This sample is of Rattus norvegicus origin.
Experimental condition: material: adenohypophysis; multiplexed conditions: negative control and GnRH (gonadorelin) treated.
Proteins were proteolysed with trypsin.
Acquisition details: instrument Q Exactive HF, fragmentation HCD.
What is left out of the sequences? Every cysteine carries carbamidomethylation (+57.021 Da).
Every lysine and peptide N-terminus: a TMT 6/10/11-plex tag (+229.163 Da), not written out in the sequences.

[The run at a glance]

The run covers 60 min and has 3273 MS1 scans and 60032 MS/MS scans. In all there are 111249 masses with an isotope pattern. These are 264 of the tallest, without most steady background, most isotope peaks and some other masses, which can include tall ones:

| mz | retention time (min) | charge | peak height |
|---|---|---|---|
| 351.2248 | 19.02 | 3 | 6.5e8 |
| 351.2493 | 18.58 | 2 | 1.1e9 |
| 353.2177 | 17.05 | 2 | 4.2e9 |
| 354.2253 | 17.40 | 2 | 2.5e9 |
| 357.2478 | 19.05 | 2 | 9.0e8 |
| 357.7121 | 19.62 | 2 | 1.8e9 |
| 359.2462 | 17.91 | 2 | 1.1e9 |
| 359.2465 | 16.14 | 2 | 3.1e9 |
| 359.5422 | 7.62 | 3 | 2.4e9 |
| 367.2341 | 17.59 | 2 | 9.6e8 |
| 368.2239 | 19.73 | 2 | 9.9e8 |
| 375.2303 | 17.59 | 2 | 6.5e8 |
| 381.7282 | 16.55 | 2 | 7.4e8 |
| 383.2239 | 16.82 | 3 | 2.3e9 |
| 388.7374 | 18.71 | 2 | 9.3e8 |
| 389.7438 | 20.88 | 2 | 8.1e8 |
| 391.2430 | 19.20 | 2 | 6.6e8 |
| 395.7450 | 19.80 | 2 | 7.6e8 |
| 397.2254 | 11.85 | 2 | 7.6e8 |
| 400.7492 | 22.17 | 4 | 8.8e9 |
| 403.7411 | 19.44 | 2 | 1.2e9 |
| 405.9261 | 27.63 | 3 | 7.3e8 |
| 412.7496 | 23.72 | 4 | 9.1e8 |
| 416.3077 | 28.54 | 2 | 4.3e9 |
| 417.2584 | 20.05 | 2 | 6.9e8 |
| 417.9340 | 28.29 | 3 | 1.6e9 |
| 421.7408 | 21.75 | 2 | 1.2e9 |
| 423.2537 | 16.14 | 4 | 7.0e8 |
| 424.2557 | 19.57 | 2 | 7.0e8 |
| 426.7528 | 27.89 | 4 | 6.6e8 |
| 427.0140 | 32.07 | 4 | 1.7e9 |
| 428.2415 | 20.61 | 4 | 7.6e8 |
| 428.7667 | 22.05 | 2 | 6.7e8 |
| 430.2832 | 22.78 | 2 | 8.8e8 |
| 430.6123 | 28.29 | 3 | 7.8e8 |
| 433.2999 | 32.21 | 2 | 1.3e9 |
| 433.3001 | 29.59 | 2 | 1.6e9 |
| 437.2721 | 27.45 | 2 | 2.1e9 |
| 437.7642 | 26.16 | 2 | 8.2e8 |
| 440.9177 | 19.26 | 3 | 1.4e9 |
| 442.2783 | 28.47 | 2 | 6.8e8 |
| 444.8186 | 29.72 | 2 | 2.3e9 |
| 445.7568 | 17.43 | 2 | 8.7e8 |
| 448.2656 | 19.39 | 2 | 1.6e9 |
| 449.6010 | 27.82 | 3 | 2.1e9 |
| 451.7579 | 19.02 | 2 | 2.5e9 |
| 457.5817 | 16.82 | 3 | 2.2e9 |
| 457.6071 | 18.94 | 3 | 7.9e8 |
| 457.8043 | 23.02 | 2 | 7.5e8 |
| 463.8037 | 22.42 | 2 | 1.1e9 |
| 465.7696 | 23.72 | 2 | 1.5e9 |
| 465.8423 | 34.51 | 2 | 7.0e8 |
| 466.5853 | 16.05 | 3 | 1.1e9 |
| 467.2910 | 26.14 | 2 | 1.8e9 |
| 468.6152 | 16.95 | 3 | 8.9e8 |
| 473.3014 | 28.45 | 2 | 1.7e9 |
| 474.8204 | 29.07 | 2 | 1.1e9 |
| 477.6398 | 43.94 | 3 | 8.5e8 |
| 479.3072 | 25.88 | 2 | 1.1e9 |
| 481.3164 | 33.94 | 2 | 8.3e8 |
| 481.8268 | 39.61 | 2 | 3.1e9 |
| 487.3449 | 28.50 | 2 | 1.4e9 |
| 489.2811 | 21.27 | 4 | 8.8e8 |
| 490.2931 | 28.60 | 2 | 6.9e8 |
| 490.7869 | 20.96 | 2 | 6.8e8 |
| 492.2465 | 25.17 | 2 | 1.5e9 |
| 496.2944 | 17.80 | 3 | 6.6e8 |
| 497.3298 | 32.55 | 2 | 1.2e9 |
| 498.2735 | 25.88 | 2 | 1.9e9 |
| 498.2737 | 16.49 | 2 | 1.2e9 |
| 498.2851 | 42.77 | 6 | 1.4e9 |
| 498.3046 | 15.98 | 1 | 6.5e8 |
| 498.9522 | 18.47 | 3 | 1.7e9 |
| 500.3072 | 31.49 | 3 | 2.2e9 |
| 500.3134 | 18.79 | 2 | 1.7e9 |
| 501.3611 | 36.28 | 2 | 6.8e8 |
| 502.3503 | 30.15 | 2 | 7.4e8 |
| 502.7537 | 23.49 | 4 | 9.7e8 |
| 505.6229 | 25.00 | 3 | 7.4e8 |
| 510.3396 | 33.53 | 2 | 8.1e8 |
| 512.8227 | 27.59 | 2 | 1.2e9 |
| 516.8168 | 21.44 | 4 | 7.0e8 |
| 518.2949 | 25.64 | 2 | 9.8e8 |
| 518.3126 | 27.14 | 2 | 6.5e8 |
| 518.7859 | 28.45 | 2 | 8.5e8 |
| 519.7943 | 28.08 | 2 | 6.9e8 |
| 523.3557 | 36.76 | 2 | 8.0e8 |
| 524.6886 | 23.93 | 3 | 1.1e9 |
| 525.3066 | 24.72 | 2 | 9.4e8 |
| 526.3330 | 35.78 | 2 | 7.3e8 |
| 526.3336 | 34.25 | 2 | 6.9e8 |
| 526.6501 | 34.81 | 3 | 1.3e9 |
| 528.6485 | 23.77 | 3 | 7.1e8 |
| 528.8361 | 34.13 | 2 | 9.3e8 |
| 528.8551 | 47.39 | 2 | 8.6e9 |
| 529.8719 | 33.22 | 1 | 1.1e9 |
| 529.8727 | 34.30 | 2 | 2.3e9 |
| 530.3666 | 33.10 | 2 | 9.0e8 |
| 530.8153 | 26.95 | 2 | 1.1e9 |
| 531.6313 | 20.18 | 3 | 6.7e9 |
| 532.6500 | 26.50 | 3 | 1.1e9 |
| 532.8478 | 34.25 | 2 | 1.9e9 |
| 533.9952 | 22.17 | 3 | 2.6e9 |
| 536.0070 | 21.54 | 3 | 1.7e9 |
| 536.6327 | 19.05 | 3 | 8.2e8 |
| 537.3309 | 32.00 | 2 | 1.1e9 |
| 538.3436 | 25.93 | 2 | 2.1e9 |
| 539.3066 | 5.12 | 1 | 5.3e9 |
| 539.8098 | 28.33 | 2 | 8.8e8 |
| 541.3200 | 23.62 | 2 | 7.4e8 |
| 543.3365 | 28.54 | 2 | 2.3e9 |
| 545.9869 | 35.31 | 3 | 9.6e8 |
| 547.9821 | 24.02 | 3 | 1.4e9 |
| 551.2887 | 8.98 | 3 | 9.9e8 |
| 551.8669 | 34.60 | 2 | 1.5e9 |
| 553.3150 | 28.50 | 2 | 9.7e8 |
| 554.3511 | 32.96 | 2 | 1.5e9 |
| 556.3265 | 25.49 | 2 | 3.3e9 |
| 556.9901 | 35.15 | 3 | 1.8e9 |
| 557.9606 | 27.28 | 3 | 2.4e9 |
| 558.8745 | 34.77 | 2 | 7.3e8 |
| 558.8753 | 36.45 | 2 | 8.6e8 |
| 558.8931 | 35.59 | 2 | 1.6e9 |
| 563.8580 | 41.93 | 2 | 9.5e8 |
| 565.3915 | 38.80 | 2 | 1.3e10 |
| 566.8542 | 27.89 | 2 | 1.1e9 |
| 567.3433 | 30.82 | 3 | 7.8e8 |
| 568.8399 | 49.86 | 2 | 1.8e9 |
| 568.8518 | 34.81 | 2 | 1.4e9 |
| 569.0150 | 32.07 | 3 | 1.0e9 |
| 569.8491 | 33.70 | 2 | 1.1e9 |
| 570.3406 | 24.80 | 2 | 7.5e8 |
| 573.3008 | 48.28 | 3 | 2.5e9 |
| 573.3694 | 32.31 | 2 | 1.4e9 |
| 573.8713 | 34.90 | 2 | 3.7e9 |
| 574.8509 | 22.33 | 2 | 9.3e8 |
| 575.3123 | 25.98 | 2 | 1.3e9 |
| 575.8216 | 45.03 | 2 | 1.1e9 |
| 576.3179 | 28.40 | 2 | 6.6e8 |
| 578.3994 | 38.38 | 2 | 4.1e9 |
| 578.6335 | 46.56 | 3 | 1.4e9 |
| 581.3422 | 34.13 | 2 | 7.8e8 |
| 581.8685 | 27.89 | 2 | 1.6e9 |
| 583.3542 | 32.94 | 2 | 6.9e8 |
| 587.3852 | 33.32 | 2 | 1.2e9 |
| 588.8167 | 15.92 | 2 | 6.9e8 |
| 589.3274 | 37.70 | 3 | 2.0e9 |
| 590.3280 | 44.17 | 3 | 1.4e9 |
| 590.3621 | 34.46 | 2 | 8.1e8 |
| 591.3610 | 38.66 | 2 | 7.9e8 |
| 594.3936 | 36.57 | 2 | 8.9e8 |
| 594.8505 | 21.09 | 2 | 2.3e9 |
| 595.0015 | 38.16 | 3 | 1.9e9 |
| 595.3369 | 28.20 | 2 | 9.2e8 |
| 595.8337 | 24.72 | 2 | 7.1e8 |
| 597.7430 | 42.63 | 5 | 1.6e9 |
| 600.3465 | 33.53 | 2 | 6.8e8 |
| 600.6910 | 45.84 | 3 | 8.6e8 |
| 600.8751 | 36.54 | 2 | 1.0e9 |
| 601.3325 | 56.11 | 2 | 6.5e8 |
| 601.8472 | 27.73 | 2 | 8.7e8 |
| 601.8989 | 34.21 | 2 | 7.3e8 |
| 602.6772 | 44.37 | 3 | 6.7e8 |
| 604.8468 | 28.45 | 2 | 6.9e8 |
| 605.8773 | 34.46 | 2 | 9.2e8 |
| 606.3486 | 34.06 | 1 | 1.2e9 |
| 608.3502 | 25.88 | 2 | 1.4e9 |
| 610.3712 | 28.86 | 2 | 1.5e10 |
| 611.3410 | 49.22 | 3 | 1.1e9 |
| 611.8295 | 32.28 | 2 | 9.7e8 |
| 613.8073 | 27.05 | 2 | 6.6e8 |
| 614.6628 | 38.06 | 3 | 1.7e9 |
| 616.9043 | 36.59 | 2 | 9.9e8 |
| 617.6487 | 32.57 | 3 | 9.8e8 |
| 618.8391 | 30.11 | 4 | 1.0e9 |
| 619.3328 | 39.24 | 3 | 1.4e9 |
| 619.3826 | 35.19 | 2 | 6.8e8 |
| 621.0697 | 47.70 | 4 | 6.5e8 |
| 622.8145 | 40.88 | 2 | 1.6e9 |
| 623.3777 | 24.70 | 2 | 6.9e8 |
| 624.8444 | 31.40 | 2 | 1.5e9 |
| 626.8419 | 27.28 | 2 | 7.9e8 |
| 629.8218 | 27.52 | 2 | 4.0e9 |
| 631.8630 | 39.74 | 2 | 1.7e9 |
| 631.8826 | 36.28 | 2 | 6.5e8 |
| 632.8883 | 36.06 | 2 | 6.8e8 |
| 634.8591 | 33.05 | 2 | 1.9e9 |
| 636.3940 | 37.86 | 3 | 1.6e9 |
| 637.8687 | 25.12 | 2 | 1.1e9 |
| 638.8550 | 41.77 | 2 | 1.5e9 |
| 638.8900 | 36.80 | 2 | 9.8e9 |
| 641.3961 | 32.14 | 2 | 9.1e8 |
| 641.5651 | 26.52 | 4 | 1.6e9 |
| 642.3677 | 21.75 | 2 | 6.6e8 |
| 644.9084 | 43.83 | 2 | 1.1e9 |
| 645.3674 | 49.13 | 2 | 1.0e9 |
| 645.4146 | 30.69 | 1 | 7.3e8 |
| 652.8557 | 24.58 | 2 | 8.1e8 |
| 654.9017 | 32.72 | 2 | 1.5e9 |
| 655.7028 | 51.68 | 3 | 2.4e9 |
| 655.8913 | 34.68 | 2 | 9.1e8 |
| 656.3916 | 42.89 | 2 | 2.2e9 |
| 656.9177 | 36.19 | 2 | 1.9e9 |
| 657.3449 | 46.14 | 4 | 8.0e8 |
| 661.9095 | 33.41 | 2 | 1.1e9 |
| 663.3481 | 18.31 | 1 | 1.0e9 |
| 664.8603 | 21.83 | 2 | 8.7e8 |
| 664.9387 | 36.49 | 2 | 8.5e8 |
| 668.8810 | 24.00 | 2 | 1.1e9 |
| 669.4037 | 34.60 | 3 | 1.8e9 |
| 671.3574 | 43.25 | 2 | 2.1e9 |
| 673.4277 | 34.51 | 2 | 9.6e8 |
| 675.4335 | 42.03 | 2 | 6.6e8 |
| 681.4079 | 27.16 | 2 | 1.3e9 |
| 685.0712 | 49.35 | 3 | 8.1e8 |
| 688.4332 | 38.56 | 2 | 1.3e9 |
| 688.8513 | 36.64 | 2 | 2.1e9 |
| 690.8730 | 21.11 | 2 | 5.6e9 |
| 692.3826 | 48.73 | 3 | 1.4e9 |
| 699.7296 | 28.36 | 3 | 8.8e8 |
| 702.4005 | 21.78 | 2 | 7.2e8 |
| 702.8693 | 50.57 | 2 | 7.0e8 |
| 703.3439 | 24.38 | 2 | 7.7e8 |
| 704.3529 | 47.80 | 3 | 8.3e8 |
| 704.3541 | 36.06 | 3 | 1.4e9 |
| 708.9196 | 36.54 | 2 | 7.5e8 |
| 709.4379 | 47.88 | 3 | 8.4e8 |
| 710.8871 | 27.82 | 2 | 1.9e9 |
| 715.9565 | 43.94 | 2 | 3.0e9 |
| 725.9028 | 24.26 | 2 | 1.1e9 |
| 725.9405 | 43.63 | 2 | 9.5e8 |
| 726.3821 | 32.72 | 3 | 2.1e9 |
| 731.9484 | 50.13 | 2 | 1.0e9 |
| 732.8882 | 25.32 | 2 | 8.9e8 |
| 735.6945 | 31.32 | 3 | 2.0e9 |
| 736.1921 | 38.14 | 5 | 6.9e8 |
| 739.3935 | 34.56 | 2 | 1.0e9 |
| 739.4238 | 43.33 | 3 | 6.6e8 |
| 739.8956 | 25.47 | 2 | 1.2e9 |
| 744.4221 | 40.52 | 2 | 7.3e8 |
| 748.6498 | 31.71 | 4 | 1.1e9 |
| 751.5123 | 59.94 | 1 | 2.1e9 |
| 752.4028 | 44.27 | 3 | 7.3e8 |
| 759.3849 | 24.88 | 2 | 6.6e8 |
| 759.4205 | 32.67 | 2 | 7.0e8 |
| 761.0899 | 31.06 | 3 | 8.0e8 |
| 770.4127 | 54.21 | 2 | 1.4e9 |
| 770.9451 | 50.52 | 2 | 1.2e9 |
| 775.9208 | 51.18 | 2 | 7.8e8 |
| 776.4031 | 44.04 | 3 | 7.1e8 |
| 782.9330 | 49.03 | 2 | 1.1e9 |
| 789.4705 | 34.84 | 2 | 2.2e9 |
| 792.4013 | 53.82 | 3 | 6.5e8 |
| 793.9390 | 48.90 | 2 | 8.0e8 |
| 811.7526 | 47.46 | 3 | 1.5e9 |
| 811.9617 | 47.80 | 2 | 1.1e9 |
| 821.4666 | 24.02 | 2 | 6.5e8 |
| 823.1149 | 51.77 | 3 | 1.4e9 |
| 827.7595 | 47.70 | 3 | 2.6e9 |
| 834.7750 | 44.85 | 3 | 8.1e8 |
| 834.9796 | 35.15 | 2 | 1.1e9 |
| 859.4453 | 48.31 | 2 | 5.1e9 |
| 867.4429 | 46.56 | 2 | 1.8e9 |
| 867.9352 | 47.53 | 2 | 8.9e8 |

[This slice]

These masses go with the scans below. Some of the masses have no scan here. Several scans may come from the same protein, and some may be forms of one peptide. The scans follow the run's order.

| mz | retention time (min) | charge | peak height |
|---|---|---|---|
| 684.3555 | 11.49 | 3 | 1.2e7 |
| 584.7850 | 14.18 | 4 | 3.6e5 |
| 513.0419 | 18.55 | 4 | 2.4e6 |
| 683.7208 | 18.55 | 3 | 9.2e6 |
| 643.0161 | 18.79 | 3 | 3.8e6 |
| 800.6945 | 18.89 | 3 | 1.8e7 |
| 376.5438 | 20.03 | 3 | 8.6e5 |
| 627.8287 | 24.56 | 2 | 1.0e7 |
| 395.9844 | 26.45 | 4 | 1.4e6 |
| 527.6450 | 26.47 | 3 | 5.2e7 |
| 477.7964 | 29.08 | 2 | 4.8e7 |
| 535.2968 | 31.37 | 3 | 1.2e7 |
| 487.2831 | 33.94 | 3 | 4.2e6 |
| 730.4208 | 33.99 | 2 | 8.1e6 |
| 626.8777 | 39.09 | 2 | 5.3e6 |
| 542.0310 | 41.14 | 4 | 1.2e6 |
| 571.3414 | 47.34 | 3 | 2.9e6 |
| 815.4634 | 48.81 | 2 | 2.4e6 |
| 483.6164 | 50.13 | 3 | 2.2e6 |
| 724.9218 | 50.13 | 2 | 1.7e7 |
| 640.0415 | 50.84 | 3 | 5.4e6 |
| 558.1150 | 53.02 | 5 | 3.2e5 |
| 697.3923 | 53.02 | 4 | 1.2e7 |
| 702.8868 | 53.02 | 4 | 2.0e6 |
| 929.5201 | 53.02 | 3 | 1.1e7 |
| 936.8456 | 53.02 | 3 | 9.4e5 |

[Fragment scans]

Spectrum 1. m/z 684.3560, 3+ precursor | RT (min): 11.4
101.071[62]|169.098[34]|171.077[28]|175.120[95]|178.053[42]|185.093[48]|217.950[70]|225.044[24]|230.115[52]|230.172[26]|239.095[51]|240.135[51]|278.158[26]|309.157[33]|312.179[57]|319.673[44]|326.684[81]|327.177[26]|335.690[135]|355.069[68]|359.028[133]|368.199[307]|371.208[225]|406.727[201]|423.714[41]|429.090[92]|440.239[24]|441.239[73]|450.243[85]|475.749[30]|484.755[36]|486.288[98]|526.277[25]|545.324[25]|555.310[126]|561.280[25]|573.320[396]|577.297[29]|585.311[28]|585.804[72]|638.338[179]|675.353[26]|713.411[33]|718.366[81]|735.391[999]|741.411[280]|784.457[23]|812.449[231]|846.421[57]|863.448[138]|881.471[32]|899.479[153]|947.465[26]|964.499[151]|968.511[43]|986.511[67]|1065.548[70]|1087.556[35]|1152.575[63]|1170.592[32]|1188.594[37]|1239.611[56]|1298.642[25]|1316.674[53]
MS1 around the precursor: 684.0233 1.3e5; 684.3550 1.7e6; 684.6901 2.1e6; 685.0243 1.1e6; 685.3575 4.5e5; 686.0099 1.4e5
Candidate: AGGASPAASSTTQPPTQHR (confidence 99%)
From: Interferon regulatory factor 2 binding protein 1 (Irf2bp1, D4AAZ8)
Assigned peaks: 175.120 [y1+] | 312.179 [y2+] | 440.239 [y3+] | 638.338 [y5+] | 319.673 [y5++] | 735.391 [y6+] | 368.199 [y6++] | 863.448 [y7+] | 964.499 [y8+] | 1065.548 [y9+] | 1152.575 [y10+] | 1239.611 [y11+] | 486.288 [b4+] | 573.320 [b5+] | 741.411 [b7+] | 812.449 [b8+] | 899.479 [b9+] | 986.511 [b10+] | 1087.556 [b11+] | 1316.674 [b13+] | 718.366 [y6-NH3+] | 846.421 [y7-NH3+] | 423.714 [y7-NH3++] | 947.465 [y8-NH3+] | 555.310 [b5-H2O+] | 881.471 [b9-H2O+] | 968.511 [b10-H2O+] | 1170.592 [b12-H2O+] | 545.324 [a5+] | 713.411 [a7+] | 784.457 [a8+] | 169.098 [internal-PA] | 185.093 [internal-SP] | 230.115 [internal-TQ] | 240.135 [internal-PAA] | 561.280 [internal-PPTQH] | 101.071 [immonium Q] | 230.172 [intact tag]

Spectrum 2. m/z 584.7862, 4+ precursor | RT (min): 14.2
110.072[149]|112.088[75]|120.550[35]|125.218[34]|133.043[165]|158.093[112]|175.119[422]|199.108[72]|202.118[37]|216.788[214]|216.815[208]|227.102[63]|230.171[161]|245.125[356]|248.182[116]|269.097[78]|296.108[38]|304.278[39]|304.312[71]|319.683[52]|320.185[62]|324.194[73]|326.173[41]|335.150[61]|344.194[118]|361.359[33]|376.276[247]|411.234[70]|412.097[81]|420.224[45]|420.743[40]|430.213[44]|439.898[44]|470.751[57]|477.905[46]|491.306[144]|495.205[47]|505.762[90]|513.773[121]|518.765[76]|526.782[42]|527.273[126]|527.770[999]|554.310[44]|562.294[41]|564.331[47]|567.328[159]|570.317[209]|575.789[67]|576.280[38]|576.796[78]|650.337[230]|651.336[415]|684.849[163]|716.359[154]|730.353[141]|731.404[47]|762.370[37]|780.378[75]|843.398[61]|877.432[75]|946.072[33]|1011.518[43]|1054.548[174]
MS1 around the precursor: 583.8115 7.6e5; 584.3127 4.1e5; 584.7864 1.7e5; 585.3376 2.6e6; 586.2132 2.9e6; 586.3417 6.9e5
Candidate: THTGERPYQCPECDK (confidence 90%)
From: Zinc finger protein 771 (Zfp771, F1M1R7)
Assigned peaks: 376.276 [y1+] | 491.306 [y2+] | 651.336 [y3+] | 326.173 [y3++] | 780.378 [y4+] | 877.432 [y5+] | 650.337 [b9++] | 730.353 [b10++] | 843.398 [b12++] | 762.370 [y4-H2O+] | 430.213 [y5-H2O++] | 110.072 [immonium H] | 112.088 [immonium R-NH3] | 133.043 [immonium C(cam)] | 230.171 [intact tag]

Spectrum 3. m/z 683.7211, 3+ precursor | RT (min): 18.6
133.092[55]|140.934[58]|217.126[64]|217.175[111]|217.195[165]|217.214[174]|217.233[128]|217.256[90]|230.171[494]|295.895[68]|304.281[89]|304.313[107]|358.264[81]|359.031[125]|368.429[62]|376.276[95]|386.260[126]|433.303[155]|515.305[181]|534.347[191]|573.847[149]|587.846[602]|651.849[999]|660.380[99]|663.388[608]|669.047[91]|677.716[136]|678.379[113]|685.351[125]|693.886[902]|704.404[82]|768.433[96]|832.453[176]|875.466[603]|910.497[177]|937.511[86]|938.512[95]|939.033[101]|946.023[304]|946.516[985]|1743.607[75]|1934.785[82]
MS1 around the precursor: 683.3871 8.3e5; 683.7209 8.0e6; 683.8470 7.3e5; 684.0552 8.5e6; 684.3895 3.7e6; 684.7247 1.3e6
Candidate: GVEQSSKPDETGK (confidence 99%)
From: Zinc finger protein 638 (Zfp638, A0ABK0LYF2)
Assigned peaks: 376.276 [y1+] | 433.303 [y2+] | 534.347 [y3+] | 663.388 [y4+] | 875.466 [y6+] | 660.380 [y8++] | 832.453 [y11++] | 386.260 [b2+] | 515.305 [b3+] | 587.846 [b7++] | 693.886 [b9++] | 358.264 [a2+] | 677.716 [precursor-H2O+++] | 230.171 [intact tag]

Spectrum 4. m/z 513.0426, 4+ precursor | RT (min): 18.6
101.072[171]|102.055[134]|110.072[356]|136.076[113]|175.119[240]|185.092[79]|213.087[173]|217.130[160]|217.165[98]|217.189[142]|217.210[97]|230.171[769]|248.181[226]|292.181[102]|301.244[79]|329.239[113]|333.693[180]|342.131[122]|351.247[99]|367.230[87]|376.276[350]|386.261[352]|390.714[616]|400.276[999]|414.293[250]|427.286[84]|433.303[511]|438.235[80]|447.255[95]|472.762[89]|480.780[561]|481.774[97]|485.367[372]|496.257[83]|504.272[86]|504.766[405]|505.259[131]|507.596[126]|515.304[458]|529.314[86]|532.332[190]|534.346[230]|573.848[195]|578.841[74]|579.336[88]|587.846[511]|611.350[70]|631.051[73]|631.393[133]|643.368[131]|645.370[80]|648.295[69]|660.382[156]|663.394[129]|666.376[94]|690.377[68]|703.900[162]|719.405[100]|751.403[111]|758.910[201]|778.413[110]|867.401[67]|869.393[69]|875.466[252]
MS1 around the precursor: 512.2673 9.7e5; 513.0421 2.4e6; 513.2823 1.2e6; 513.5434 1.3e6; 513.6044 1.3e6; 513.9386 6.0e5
The same neutral mass as scan 3, at another charge and at about the same time. Recurring here: scan 3's b3+, b7++, y1+, y2+, y3+, y4+, y6+ and y8++.
Candidate: GVEQSSKPDETGK (confidence 99%)
From: Zinc finger protein 638 (Zfp638, A0ABK0LYF2)
Assigned peaks: 376.276 [y1+] | 433.303 [y2+] | 534.346 [y3+] | 663.394 [y4+] | 778.413 [y5+] | 875.466 [y6+] | 438.235 [y6++] | 660.382 [y8++] | 703.900 [y9++] | 386.261 [b2+] | 515.304 [b3+] | 643.368 [b4+] | 587.846 [b7++] | 645.370 [y4-H2O+] | 578.841 [b7-H2O++] | 579.336 [b7-NH3++] | 342.131 [internal-PDE] | 532.332 [internal-SSK] | 101.072 [immonium Q] | 102.055 [immonium E] | 230.171 [intact tag]

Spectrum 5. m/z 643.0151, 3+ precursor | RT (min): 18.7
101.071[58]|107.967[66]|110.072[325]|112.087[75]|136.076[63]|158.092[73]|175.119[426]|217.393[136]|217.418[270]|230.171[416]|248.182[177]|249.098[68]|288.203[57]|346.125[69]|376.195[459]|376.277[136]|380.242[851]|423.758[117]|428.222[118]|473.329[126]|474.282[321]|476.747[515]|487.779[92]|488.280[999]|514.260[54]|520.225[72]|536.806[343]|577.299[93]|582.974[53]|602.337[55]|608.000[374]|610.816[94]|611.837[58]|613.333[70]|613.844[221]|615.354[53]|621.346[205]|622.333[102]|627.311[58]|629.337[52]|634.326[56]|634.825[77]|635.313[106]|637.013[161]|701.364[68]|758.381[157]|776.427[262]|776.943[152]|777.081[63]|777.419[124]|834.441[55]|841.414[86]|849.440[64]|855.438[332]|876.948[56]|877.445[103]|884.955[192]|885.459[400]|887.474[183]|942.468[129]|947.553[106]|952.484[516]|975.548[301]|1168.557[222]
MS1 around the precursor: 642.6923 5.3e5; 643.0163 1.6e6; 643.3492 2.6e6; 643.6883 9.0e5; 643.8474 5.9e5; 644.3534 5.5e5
Candidate: GKDSEPPGPIDNSR (confidence 99%)
From: Ubiquitin carboxyl-terminal hydrolase (Usp20, A6JU13)
Assigned peaks: 175.119 [y1+] | 376.195 [y3+] | 701.364 [y6+] | 758.381 [y7+] | 855.438 [y8+] | 428.222 [y8++] | 952.484 [y9+] | 476.747 [y9++] | 1168.557 [y11+] | 380.242 [b3++] | 423.758 [b4++] | 975.548 [b5+] | 488.280 [b5++] | 536.806 [b6++] | 613.844 [b8++] | 776.427 [b11++] | 158.092 [y1-NH3+] | 947.553 [a5+] | 637.013 [precursor-H2O+++] | 577.299 [internal-PPGPID] | 112.087 [immonium R-NH3] | 230.171 [intact tag]

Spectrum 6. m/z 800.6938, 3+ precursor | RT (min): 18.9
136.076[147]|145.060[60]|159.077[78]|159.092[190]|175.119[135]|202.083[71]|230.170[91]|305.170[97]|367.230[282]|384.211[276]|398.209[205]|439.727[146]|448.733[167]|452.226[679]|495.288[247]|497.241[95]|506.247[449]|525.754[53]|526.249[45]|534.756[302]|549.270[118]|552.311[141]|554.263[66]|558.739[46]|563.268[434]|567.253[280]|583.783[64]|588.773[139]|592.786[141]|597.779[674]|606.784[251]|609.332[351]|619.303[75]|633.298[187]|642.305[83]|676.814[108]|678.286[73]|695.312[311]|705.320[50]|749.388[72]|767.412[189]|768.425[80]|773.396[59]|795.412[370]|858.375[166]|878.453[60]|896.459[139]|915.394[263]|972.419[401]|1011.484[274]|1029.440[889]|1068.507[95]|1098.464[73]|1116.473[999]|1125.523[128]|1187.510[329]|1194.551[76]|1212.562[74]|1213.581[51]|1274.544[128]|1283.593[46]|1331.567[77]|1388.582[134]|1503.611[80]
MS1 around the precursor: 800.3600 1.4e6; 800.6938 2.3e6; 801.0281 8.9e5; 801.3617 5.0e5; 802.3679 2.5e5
Candidate: HQGGWTDGGSASGGGYQDGGYR isolated at M+1 (confidence 99%)
From: Protein FAM98A (Fam98a, Q5FWT1)
Assigned peaks: 175.119 [y1+] | 452.226 [y4+] | 567.253 [y5+] | 695.312 [y6+] | 858.375 [y7+] | 915.394 [y8+] | 972.419 [y9+] | 1029.440 [y10+] | 1116.473 [y11+] | 558.739 [y11++] | 1187.510 [y12+] | 1274.544 [y13+] | 1331.567 [y14+] | 1388.582 [y15+] | 1503.611 [y16+] | 367.230 [b1+] | 495.288 [b2+] | 552.311 [b3+] | 609.332 [b4+] | 305.170 [b4++] | 795.412 [b5+] | 398.209 [b5++] | 896.459 [b6+] | 448.733 [b6++] | 1011.484 [b7+] | 506.247 [b7++] | 1068.507 [b8+] | 534.756 [b8++] | 1125.523 [b9+] | 563.268 [b9++] | 1212.562 [b10+] | 606.784 [b10++] | 1283.593 [b11+] | 642.305 [b11++] | 678.286 [y6-NH3+] | 1098.464 [y11-H2O+] | 878.453 [b6-H2O+] | 439.727 [b6-H2O++] | 497.241 [b7-H2O++] | 525.754 [b8-H2O++] | 526.249 [b8-NH3++] | 554.263 [b9-H2O++] | 1194.551 [b10-H2O+] | 597.779 [b10-H2O++] | 633.298 [b11-H2O++] | 676.814 [b12-H2O++] | 705.320 [b13-H2O++] | 767.412 [a5+] | 145.060 [internal-GS] | 159.077 [internal-SA] | 202.083 [internal-GGS] | 136.076 [immonium Y] | 159.092 [immonium W] | 230.170 [intact tag]

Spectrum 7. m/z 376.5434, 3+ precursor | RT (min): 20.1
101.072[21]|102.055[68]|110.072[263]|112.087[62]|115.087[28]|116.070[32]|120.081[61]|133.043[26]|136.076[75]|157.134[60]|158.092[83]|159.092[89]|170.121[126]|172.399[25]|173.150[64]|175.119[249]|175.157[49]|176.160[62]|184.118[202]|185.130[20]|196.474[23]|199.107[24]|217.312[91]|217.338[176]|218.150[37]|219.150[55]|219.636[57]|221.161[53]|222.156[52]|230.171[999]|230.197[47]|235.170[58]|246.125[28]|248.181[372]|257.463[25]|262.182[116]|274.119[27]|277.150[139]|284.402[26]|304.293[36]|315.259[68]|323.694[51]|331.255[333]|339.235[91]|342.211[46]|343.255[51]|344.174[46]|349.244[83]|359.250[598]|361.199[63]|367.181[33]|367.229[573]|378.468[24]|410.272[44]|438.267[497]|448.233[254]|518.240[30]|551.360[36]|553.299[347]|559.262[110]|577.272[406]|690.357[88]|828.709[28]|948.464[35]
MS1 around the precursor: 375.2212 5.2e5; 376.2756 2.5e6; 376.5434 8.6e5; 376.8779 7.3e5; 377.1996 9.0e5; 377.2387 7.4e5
Candidate: HALESWR (confidence 99%)
From: Nucleoporin 205 (Nup205, A0A8I5ZJ67)
Assigned peaks: 175.119 [y1+] | 361.199 [y2+] | 448.233 [y3+] | 577.272 [y4+] | 690.357 [y5+] | 367.229 [b1+] | 184.118 [b1++] | 438.267 [b2+] | 219.636 [b2++] | 158.092 [y1-NH3+] | 344.174 [y2-NH3+] | 559.262 [y4-H2O+] | 339.235 [a1+] | 410.272 [a2+] | 102.055 [immonium E] | 110.072 [immonium H] | 112.087 [immonium R-NH3] | 159.092 [immonium W] | 230.171 [intact tag]

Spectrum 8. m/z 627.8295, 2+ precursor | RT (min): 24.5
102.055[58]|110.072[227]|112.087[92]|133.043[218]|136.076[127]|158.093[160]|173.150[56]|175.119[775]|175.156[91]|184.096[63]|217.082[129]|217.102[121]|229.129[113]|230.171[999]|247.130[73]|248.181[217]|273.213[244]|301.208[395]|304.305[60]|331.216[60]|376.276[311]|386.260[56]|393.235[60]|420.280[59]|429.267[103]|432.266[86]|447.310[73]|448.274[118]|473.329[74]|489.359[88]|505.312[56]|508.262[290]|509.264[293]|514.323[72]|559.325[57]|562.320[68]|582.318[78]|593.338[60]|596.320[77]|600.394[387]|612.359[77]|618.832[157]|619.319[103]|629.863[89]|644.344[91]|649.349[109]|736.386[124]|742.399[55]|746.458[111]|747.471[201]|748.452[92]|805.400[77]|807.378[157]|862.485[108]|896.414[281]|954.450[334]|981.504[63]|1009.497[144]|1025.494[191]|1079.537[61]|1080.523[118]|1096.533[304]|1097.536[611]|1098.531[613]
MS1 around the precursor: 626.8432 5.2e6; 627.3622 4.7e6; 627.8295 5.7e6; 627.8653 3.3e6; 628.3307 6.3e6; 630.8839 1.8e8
Candidate: AFGGSSCLAR (confidence 99%)
From: Zinc finger protein 771 (Zfp771, F1M1R7)
Assigned peaks: 175.119 [y1+] | 807.378 [y8+] | 954.450 [y9+] | 301.208 [b1+] | 448.274 [b2+] | 562.320 [b4+] | 649.349 [b5+] | 736.386 [b6+] | 896.414 [b7+] | 1009.497 [b8+] | 1080.523 [b9+] | 158.093 [y1-NH3+] | 229.129 [y2-NH3+] | 273.213 [a1+] | 420.280 [a2+] | 981.504 [a8+] | 619.319 [precursor-NH3++] | 112.087 [immonium R-NH3] | 133.043 [immonium C(cam)] | 230.171 [intact tag]

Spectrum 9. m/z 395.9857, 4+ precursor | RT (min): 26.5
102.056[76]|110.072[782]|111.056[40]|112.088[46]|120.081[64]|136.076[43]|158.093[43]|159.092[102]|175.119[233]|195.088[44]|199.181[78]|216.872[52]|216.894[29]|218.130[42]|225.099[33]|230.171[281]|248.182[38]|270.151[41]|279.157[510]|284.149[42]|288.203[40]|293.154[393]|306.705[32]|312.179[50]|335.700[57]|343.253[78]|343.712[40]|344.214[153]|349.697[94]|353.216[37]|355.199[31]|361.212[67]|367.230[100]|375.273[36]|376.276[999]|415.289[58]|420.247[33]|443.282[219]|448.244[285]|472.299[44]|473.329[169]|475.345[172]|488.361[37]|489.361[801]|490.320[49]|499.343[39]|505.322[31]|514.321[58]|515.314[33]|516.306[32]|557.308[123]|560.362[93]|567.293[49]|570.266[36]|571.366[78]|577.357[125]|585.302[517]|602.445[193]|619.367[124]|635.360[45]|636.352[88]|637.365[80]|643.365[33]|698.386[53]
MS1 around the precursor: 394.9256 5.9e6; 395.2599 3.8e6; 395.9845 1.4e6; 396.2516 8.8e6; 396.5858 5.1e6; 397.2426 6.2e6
Candidate: NVAEALGHSPK (confidence 99%)
From: Interferon regulatory factor 2 binding protein 1 (Irf2bp1, D4AAZ8)
Assigned peaks: 376.276 [y1+] | 473.329 [y2+] | 560.362 [y3+] | 619.367 [y10++] | 344.214 [b1+] | 443.282 [b2+] | 514.321 [b3+] | 643.365 [b4+] | 415.289 [a2+] | 102.056 [immonium E] | 110.072 [immonium H] | 230.171 [intact tag]

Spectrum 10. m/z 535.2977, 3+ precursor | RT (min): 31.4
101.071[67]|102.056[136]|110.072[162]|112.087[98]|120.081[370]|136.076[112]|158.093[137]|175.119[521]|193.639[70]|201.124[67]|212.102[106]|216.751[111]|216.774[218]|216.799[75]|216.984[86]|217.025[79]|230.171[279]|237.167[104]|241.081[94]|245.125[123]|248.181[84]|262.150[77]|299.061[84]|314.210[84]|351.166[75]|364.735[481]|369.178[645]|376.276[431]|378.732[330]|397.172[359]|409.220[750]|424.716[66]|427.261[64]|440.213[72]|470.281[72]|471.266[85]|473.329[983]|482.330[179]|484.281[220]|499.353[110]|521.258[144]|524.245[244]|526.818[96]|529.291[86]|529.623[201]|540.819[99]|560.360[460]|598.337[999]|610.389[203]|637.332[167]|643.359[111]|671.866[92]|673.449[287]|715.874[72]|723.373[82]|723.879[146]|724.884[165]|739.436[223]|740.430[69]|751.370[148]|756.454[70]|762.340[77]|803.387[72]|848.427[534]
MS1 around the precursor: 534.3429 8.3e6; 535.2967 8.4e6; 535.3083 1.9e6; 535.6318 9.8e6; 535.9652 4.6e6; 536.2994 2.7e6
Candidate: RLQEPNLDFSR (confidence 99%)
From: Nucleoporin 205 (Nup205, A0A8I5ZJ67)
Assigned peaks: 175.119 [y1+] | 262.150 [y2+] | 409.220 [y3+] | 524.245 [y4+] | 637.332 [y5+] | 751.370 [y6+] | 848.427 [y7+] | 424.716 [y7++] | 369.178 [y9+++] | 193.639 [b1++] | 499.353 [b2+] | 314.210 [b3++] | 756.454 [b4+] | 378.732 [b4++] | 427.261 [b5++] | 484.281 [b6++] | 540.819 [b7++] | 598.337 [b8++] | 671.866 [b9++] | 158.093 [y1-NH3+] | 245.125 [y2-NH3+] | 482.330 [b2-NH3+] | 610.389 [b3-NH3+] | 739.436 [b4-NH3+] | 529.291 [precursor-H2O+++] | 529.623 [precursor-NH3+++] | 212.102 [internal-PN] | 440.213 [internal-PNLD] | 101.071 [immonium Q] | 102.056 [immonium E] | 112.087 [immonium R-NH3] | 120.081 [immonium F] | 230.171 [intact tag]

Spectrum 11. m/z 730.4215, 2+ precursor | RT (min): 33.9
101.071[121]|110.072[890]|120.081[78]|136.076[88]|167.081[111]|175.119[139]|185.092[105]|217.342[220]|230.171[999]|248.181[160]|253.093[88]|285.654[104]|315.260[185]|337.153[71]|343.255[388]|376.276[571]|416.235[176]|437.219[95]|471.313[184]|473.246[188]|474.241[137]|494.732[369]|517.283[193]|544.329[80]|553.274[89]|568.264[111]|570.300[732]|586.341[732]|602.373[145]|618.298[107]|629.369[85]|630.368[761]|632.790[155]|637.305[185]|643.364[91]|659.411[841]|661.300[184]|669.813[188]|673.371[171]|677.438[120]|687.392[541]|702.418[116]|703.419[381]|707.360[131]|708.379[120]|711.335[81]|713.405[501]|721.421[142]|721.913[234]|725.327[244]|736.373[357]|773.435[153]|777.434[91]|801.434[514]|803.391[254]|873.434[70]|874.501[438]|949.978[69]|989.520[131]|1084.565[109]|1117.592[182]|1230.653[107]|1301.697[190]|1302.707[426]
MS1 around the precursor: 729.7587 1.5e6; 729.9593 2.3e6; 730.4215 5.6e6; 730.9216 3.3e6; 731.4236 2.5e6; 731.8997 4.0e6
Candidate: LQDSQPWK (confidence 99%)
From: Nucleoporin 205 (Nup205, A0A8I5ZJ67)
Assigned peaks: 376.276 [y1+] | 659.411 [y3+] | 874.501 [y5+] | 989.520 [y6+] | 1117.592 [y7+] | 343.255 [b1+] | 471.313 [b2+] | 586.341 [b3+] | 673.371 [b4+] | 801.434 [b5+] | 1084.565 [b7+] | 315.260 [a1+] | 773.435 [a5+] | 721.421 [precursor-H2O++] | 721.913 [precursor-NH3++] | 101.071 [immonium Q] | 230.171 [intact tag]

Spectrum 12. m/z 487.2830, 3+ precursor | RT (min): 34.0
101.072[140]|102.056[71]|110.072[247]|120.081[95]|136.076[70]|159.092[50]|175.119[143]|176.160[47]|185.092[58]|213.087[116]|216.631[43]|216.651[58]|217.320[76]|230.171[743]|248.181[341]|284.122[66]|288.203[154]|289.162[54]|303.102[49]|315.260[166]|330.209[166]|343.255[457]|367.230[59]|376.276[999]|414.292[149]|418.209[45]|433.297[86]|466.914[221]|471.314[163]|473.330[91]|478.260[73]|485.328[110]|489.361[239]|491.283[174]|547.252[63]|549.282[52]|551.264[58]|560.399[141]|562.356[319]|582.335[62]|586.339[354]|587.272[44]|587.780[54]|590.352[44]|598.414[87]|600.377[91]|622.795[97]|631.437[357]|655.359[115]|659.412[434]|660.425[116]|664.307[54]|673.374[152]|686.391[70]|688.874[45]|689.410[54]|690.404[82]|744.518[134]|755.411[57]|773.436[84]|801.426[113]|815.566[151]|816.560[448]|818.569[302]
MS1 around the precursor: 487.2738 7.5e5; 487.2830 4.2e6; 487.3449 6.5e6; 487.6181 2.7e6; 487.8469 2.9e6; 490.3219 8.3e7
The same neutral mass as scan 11, at another charge and at about the same time. Recurring here: scan 11's b1+, b2+, b3+, b4+, b5+, y1+ and y3+.
Candidate: LQDSQPWK (confidence 99%)
From: Nucleoporin 205 (Nup205, A0A8I5ZJ67)
Assigned peaks: 376.276 [y1+] | 562.356 [y2+] | 659.412 [y3+] | 330.209 [y3++] | 343.255 [b1+] | 471.314 [b2+] | 586.339 [b3+] | 673.374 [b4+] | 801.426 [b5+] | 655.359 [b4-H2O+] | 315.260 [a1+] | 773.436 [a5+] | 101.072 [immonium Q] | 159.092 [immonium W] | 230.171 [intact tag]

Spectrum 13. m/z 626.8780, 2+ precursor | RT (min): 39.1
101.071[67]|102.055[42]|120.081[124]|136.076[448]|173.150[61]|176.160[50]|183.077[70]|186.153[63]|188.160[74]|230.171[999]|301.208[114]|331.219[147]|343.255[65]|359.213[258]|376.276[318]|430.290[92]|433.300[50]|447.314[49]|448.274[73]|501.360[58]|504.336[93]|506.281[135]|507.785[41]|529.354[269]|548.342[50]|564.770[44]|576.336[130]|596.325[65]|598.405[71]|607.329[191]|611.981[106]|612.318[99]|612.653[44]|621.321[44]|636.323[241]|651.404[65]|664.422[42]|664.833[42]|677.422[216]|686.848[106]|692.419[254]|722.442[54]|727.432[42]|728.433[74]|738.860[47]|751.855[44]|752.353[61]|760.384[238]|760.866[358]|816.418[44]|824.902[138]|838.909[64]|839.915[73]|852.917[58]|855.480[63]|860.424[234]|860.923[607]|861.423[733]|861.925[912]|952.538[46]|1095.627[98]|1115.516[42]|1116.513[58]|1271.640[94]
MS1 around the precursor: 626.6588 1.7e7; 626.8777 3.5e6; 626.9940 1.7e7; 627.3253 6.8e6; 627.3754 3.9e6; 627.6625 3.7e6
Candidate: AFQPFGK (confidence 90%)
From: Zinc finger protein 638 (Zfp638, A0ABK0LYF2)
Assigned peaks: 376.276 [y1+] | 433.300 [y2+] | 677.422 [y4+] | 952.538 [y6+] | 301.208 [b1+] | 448.274 [b2+] | 576.336 [b3+] | 548.342 [a3+] | 101.071 [immonium Q] | 120.081 [immonium F] | 230.171 [intact tag]

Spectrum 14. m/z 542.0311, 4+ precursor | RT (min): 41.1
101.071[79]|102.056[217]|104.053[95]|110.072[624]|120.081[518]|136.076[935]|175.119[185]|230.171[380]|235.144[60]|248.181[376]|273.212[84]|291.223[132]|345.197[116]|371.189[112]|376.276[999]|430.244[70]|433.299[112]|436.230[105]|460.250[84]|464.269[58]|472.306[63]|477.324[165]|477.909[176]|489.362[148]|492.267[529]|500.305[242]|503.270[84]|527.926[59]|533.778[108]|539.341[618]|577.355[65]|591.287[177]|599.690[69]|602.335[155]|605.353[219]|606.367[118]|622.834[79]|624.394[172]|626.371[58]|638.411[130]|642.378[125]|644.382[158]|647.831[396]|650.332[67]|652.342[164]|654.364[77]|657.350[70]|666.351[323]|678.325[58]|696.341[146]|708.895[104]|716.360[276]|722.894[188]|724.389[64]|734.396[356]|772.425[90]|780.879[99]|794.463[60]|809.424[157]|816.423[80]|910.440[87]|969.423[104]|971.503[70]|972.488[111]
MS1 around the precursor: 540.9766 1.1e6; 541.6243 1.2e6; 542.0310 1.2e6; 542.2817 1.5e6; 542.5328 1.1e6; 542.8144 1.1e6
Candidate: DFIEHLDRPPGSSYFR (confidence 99%)
From: Rab-like protein 6 (Rabl6, A6JT87)
Assigned peaks: 175.119 [y1+] | 910.440 [y8+] | 533.778 [y9++] | 591.287 [y10++] | 647.831 [y11++] | 716.360 [y12++] | 477.909 [y12+++] | 780.879 [y13++] | 345.197 [b1+] | 492.267 [b2+] | 605.353 [b3+] | 734.396 [b4+] | 436.230 [b5++] | 464.269 [a2+] | 577.355 [a3+] | 102.056 [immonium E] | 110.072 [immonium H] | 120.081 [immonium F] | 136.076 [immonium Y] | 230.171 [intact tag]

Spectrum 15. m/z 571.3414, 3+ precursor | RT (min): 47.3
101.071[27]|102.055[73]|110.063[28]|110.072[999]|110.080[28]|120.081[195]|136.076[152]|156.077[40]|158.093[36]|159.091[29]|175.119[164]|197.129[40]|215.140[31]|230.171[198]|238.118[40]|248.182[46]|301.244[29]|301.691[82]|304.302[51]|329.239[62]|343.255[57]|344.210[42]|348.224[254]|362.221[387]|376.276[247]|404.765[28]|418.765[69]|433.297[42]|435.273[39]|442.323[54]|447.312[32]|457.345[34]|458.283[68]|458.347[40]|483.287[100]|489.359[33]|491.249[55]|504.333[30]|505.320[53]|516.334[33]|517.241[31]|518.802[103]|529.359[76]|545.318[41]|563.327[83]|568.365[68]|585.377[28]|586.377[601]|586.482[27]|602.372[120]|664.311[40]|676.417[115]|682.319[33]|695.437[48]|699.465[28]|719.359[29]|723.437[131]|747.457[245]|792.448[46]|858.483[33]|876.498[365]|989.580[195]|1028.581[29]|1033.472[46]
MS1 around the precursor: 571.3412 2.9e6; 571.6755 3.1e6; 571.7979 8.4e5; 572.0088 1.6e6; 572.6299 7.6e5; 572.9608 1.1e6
Candidate: VISGHLEALQFLR (confidence 99%)
From: Malonyl-CoA-acyl carrier protein transacylase (Mcat, D3ZPF2)
Assigned peaks: 175.119 [y1+] | 435.273 [y3+] | 563.327 [y4+] | 676.417 [y5+] | 747.457 [y6+] | 876.498 [y7+] | 989.580 [y8+] | 329.239 [b1+] | 442.323 [b2+] | 529.359 [b3+] | 586.377 [b4+] | 723.437 [b5+] | 362.221 [b5++] | 418.765 [b6++] | 483.287 [b7++] | 518.802 [b8++] | 158.093 [y1-NH3+] | 545.318 [y4-H2O+] | 858.483 [y7-H2O+] | 568.365 [b4-H2O+] | 301.244 [a1+] | 695.437 [a5+] | 101.071 [immonium Q] | 102.055 [immonium E] | 110.072 [immonium H] | 120.081 [immonium F] | 230.171 [intact tag]

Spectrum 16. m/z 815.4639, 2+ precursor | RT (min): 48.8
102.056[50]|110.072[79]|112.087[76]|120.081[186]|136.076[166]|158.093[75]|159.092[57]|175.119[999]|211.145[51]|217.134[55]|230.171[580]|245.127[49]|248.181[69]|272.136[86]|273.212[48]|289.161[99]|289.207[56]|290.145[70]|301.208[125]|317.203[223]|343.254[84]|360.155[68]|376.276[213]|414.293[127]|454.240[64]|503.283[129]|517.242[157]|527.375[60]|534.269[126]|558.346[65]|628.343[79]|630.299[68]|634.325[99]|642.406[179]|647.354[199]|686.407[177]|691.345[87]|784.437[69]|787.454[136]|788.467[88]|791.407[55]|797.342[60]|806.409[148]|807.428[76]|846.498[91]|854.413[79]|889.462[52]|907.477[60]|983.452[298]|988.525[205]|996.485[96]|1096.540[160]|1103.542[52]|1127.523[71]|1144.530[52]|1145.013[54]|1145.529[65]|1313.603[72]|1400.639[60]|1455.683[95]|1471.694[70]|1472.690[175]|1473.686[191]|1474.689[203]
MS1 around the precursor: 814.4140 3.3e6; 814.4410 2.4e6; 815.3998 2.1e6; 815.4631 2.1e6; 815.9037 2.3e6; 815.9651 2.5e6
Candidate: ALIDGFPGVLENR (confidence 99%)
From: Clavesin-1 (Clvs1, A6JFQ6)
Assigned peaks: 175.119 [y1+] | 289.161 [y2+] | 784.437 [y7+] | 988.525 [y9+] | 1103.542 [y10+] | 301.208 [b1+] | 414.293 [b2+] | 527.375 [b3+] | 642.406 [b4+] | 846.498 [b6+] | 158.093 [y1-NH3+] | 272.136 [y2-NH3+] | 273.212 [a1+] | 102.056 [immonium E] | 112.087 [immonium R-NH3] | 120.081 [immonium F] | 230.171 [intact tag]

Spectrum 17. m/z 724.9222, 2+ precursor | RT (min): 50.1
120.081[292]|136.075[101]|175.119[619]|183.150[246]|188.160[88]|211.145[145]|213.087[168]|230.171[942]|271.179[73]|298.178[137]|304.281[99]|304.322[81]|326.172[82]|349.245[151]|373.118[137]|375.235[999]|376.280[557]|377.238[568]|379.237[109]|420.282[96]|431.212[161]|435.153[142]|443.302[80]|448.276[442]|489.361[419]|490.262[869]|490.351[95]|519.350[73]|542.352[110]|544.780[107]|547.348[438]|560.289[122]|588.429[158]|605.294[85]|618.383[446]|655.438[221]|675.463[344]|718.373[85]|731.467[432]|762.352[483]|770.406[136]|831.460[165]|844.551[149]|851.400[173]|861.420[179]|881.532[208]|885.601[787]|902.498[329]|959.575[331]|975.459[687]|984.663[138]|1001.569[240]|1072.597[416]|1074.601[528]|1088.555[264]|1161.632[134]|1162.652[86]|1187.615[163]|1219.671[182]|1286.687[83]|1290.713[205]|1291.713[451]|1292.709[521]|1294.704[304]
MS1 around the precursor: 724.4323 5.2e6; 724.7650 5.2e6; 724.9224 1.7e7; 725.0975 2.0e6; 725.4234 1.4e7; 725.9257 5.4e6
Candidate: FAVALLDDSIR (confidence 99%)
From: Aladin WD repeat nucleoporin (Aaas, A0ABK0LBY3)
Assigned peaks: 175.119 [y1+] | 375.235 [y3+] | 490.262 [y4+] | 605.294 [y5+] | 718.373 [y6+] | 831.460 [y7+] | 902.498 [y8+] | 1001.569 [y9+] | 1072.597 [y10+] | 377.238 [b1+] | 448.276 [b2+] | 547.348 [b3+] | 618.383 [b4+] | 731.467 [b5+] | 844.551 [b6+] | 959.575 [b7+] | 1074.601 [b8+] | 1161.632 [b9+] | 271.179 [y2-NH3+] | 349.245 [a1+] | 420.282 [a2+] | 519.350 [a3+] | 120.081 [immonium F] | 230.171 [intact tag]

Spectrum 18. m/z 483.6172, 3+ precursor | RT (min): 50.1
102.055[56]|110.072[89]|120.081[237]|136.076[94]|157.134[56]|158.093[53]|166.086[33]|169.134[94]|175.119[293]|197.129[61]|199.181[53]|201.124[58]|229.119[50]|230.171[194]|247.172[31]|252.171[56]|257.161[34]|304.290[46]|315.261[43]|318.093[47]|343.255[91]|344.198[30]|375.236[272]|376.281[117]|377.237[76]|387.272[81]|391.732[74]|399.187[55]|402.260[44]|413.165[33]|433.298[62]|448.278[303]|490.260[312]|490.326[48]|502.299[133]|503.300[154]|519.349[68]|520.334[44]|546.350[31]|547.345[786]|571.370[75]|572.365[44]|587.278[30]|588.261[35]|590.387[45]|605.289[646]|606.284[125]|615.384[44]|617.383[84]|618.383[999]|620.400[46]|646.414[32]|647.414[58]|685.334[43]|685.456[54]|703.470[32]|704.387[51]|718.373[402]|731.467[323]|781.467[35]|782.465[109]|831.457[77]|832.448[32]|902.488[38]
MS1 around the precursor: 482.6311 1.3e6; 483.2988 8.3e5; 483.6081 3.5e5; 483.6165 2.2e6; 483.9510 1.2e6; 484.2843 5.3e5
Same neutral mass as scan 17, in a different charge state and at about the same time. Shared peaks include that scan's b5+, y1+, y3+, y4+, y5+, y6+, y7+ and y8+.
Candidate: FAVALLDDSIR (confidence 99%)
From: Aladin WD repeat nucleoporin (Aaas, A0ABK0LBY3)
Assigned peaks: 175.119 [y1+] | 375.236 [y3+] | 490.260 [y4+] | 605.289 [y5+] | 718.373 [y6+] | 831.457 [y7+] | 902.488 [y8+] | 377.237 [b1+] | 448.278 [b2+] | 547.345 [b3+] | 618.383 [b4+] | 731.467 [b5+] | 158.093 [y1-NH3+] | 587.278 [y5-H2O+] | 588.261 [y5-NH3+] | 519.349 [a3+] | 590.387 [a4+] | 703.470 [a5+] | 201.124 [internal-SI] | 229.119 [internal-LD] | 318.093 [internal-DDS] | 120.081 [immonium F] | 230.171 [intact tag]

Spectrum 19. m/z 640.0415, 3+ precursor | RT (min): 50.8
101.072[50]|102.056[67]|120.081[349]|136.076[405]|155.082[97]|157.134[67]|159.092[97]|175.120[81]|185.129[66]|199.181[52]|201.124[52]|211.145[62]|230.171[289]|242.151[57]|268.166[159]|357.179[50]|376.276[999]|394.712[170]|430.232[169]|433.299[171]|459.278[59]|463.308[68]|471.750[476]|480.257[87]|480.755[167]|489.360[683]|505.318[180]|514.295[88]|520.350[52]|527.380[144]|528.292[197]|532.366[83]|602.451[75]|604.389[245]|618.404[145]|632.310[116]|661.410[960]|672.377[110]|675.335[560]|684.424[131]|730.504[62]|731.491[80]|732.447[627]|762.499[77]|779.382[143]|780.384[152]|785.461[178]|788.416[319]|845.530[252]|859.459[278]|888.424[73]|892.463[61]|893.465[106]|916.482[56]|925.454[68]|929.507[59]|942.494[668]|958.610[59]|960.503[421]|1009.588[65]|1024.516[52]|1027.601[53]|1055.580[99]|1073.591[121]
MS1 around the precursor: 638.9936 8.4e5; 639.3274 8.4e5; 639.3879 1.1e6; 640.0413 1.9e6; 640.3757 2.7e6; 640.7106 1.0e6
Candidate: MQGEIATILAGDIK (confidence 99%)
From: Interferon regulatory factor 2 binding protein 1 (Irf2bp1, D4AAZ8)
Assigned peaks: 376.276 [y1+] | 489.360 [y2+] | 604.389 [y3+] | 661.410 [y4+] | 732.447 [y5+] | 845.530 [y6+] | 958.610 [y7+] | 675.335 [b4+] | 788.416 [b5+] | 859.459 [b6+] | 960.503 [b7+] | 1073.591 [b8+] | 942.494 [b7-H2O+] | 1055.580 [b8-H2O+] | 157.134 [internal-IA-CO] | 185.129 [internal-IA] | 242.151 [internal-LAG] | 357.179 [internal-LAGD] | 101.072 [immonium Q] | 102.056 [immonium E] | 230.171 [intact tag]

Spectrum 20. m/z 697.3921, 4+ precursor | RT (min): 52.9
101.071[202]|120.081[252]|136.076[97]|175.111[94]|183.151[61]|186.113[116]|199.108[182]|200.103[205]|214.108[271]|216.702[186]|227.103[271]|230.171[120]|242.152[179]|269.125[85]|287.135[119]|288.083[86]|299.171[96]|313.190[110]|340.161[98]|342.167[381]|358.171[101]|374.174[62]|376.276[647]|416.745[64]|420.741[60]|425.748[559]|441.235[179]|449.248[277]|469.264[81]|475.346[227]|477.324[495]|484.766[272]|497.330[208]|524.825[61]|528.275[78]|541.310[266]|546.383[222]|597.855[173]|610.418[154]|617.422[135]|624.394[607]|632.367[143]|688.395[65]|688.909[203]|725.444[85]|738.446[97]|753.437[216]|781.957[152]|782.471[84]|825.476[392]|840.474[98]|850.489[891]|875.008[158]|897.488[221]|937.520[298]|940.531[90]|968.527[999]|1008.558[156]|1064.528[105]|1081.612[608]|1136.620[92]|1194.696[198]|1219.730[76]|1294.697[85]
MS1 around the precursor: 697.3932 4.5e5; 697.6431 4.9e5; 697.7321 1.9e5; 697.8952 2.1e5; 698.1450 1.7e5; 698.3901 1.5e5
Candidate: GPLLDDGALLQAVSAGAASPEFTK (confidence 99%)
From: Protein FAM98A (Fam98a, Q5FWT1)
Assigned peaks: 376.276 [y1+] | 477.324 [y2+] | 624.394 [y3+] | 753.437 [y4+] | 850.489 [y5+] | 425.748 [y5++] | 937.520 [y6+] | 469.264 [y6++] | 1008.558 [y7+] | 1136.620 [y9+] | 1294.697 [y11+] | 497.330 [b3+] | 610.418 [b4+] | 725.444 [b5+] | 840.474 [b6+] | 897.488 [b7+] | 968.527 [b8+] | 1081.612 [b9+] | 1194.696 [b10+] | 416.745 [y5-H2O++] | 940.531 [a8+] | 199.108 [internal-PE-CO] | 200.103 [internal-QA] | 227.103 [internal-PE] | 242.152 [internal-LQ] | 287.135 [internal-SAGA] | 288.083 [internal-DDG] | 299.171 [internal-QAV] | 313.190 [internal-LQA] | 374.174 [internal-PEF] | 101.071 [immonium Q] | 120.081 [immonium F] | 230.171 [intact tag]

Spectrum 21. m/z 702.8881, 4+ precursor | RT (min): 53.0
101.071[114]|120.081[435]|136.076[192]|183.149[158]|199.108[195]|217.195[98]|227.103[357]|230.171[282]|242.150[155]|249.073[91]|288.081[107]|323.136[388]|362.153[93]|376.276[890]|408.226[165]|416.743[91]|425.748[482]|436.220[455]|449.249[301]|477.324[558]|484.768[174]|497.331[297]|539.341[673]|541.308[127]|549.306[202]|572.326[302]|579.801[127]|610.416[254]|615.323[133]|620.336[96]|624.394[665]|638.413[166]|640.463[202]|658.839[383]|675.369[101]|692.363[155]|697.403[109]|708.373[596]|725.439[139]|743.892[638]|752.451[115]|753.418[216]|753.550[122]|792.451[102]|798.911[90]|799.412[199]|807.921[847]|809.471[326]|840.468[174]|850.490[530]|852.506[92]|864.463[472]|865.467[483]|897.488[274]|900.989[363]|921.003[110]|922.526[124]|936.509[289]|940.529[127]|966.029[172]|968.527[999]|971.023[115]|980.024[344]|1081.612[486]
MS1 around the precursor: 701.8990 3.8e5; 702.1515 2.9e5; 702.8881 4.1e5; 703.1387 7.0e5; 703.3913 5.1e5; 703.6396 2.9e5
Candidate: none found

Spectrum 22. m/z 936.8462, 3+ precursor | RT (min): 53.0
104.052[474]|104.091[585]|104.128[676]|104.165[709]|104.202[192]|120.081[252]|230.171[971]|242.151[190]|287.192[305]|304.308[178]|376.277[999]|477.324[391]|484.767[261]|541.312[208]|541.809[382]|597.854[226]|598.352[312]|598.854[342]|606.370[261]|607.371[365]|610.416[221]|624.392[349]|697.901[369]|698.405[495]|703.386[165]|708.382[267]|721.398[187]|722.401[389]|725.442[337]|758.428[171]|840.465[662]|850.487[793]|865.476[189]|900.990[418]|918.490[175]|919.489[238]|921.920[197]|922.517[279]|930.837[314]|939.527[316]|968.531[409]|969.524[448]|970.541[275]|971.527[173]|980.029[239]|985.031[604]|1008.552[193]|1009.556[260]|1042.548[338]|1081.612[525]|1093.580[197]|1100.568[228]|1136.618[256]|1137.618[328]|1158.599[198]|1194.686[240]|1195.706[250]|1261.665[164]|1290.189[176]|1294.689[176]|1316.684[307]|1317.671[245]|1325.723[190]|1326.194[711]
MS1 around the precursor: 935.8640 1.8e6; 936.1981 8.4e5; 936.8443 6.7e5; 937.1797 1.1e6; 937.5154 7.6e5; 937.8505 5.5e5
Candidate: no confident match

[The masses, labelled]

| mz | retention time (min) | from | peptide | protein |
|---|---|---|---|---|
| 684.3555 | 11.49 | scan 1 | AGGASPAASSTTQPPTQHR | Irf2bp1 |
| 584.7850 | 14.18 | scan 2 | THTGERPYQCPECDK | Zfp771 |
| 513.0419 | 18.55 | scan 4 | GVEQSSKPDETGK | Zfp638 |
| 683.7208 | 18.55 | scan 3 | GVEQSSKPDETGK | Zfp638 |
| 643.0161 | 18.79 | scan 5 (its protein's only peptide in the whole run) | GKDSEPPGPIDNSR | Usp20 (rests on one peptide) |
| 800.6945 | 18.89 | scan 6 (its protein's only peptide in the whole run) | HQGGWTDGGSASGGGYQDGGYR isolated at M+1 | Fam98a (rests on one peptide) |
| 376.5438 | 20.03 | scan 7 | HALESWR | Nup205 |
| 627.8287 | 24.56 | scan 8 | AFGGSSCLAR | Zfp771 |
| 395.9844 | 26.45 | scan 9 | NVAEALGHSPK | Irf2bp1 |
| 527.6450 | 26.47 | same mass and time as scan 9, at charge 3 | NVAEALGHSPK | Irf2bp1 |
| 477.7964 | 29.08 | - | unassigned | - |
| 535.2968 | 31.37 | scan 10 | RLQEPNLDFSR | Nup205 |
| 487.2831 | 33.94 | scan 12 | LQDSQPWK | Nup205 |
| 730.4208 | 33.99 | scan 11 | LQDSQPWK | Nup205 |
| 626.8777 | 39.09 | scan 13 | AFQPFGK | Zfp638 |
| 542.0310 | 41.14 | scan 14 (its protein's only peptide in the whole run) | DFIEHLDRPPGSSYFR | Rabl6 (rests on one peptide) |
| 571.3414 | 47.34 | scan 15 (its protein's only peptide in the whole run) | VISGHLEALQFLR | Mcat (rests on one peptide) |
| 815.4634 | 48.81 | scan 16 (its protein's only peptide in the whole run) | ALIDGFPGVLENR | Clvs1 (rests on one peptide) |
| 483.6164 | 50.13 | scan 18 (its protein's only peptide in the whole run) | FAVALLDDSIR | Aaas (rests on one peptide) |
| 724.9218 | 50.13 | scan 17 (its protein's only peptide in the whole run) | FAVALLDDSIR | Aaas (rests on one peptide) |
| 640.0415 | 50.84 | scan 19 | MQGEIATILAGDIK | Irf2bp1 |
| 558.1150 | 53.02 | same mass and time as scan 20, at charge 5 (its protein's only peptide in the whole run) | GPLLDDGALLQAVSAGAASPEFTK | Fam98a (rests on one peptide) |
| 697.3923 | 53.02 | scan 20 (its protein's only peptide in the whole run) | GPLLDDGALLQAVSAGAASPEFTK | Fam98a (rests on one peptide) |
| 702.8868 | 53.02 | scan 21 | unassigned | - |
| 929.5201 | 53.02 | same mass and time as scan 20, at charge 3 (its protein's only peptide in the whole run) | GPLLDDGALLQAVSAGAASPEFTK | Fam98a (rests on one peptide) |
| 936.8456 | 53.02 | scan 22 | unassigned | - |

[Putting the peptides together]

- Scans 1, 9 and 19: 3 peptides of Interferon regulatory factor 2 binding protein 1 (Irf2bp1, D4AAZ8). These scans cover residues 428-438, 449-467 and 564-577 of its 584 residues.
- Scans 2 and 8: 2 peptides of Zinc finger protein 771 (Zfp771, F1M1R7). These scans cover residues 153-167 and 224-233 of its 358 residues.
- Scans 3, 4 and 13: 2 peptides of Zinc finger protein 638 (Zfp638, A0ABK0LYF2). These scans cover residues 792-798 and 1456-1468 of its 2017 residues.
- Scans 6 and 20: 2 peptides of Protein FAM98A (Fam98a, Q5FWT1). These scans cover residues 21-44 and 378-399 of its 515 residues.
- Scans 7, 10, 11 and 12: 3 peptides of Nucleoporin 205 (Nup205, A0A8I5ZJ67). These scans cover residues 355-362, 1322-1328 and 1976-1986 of its 2049 residues.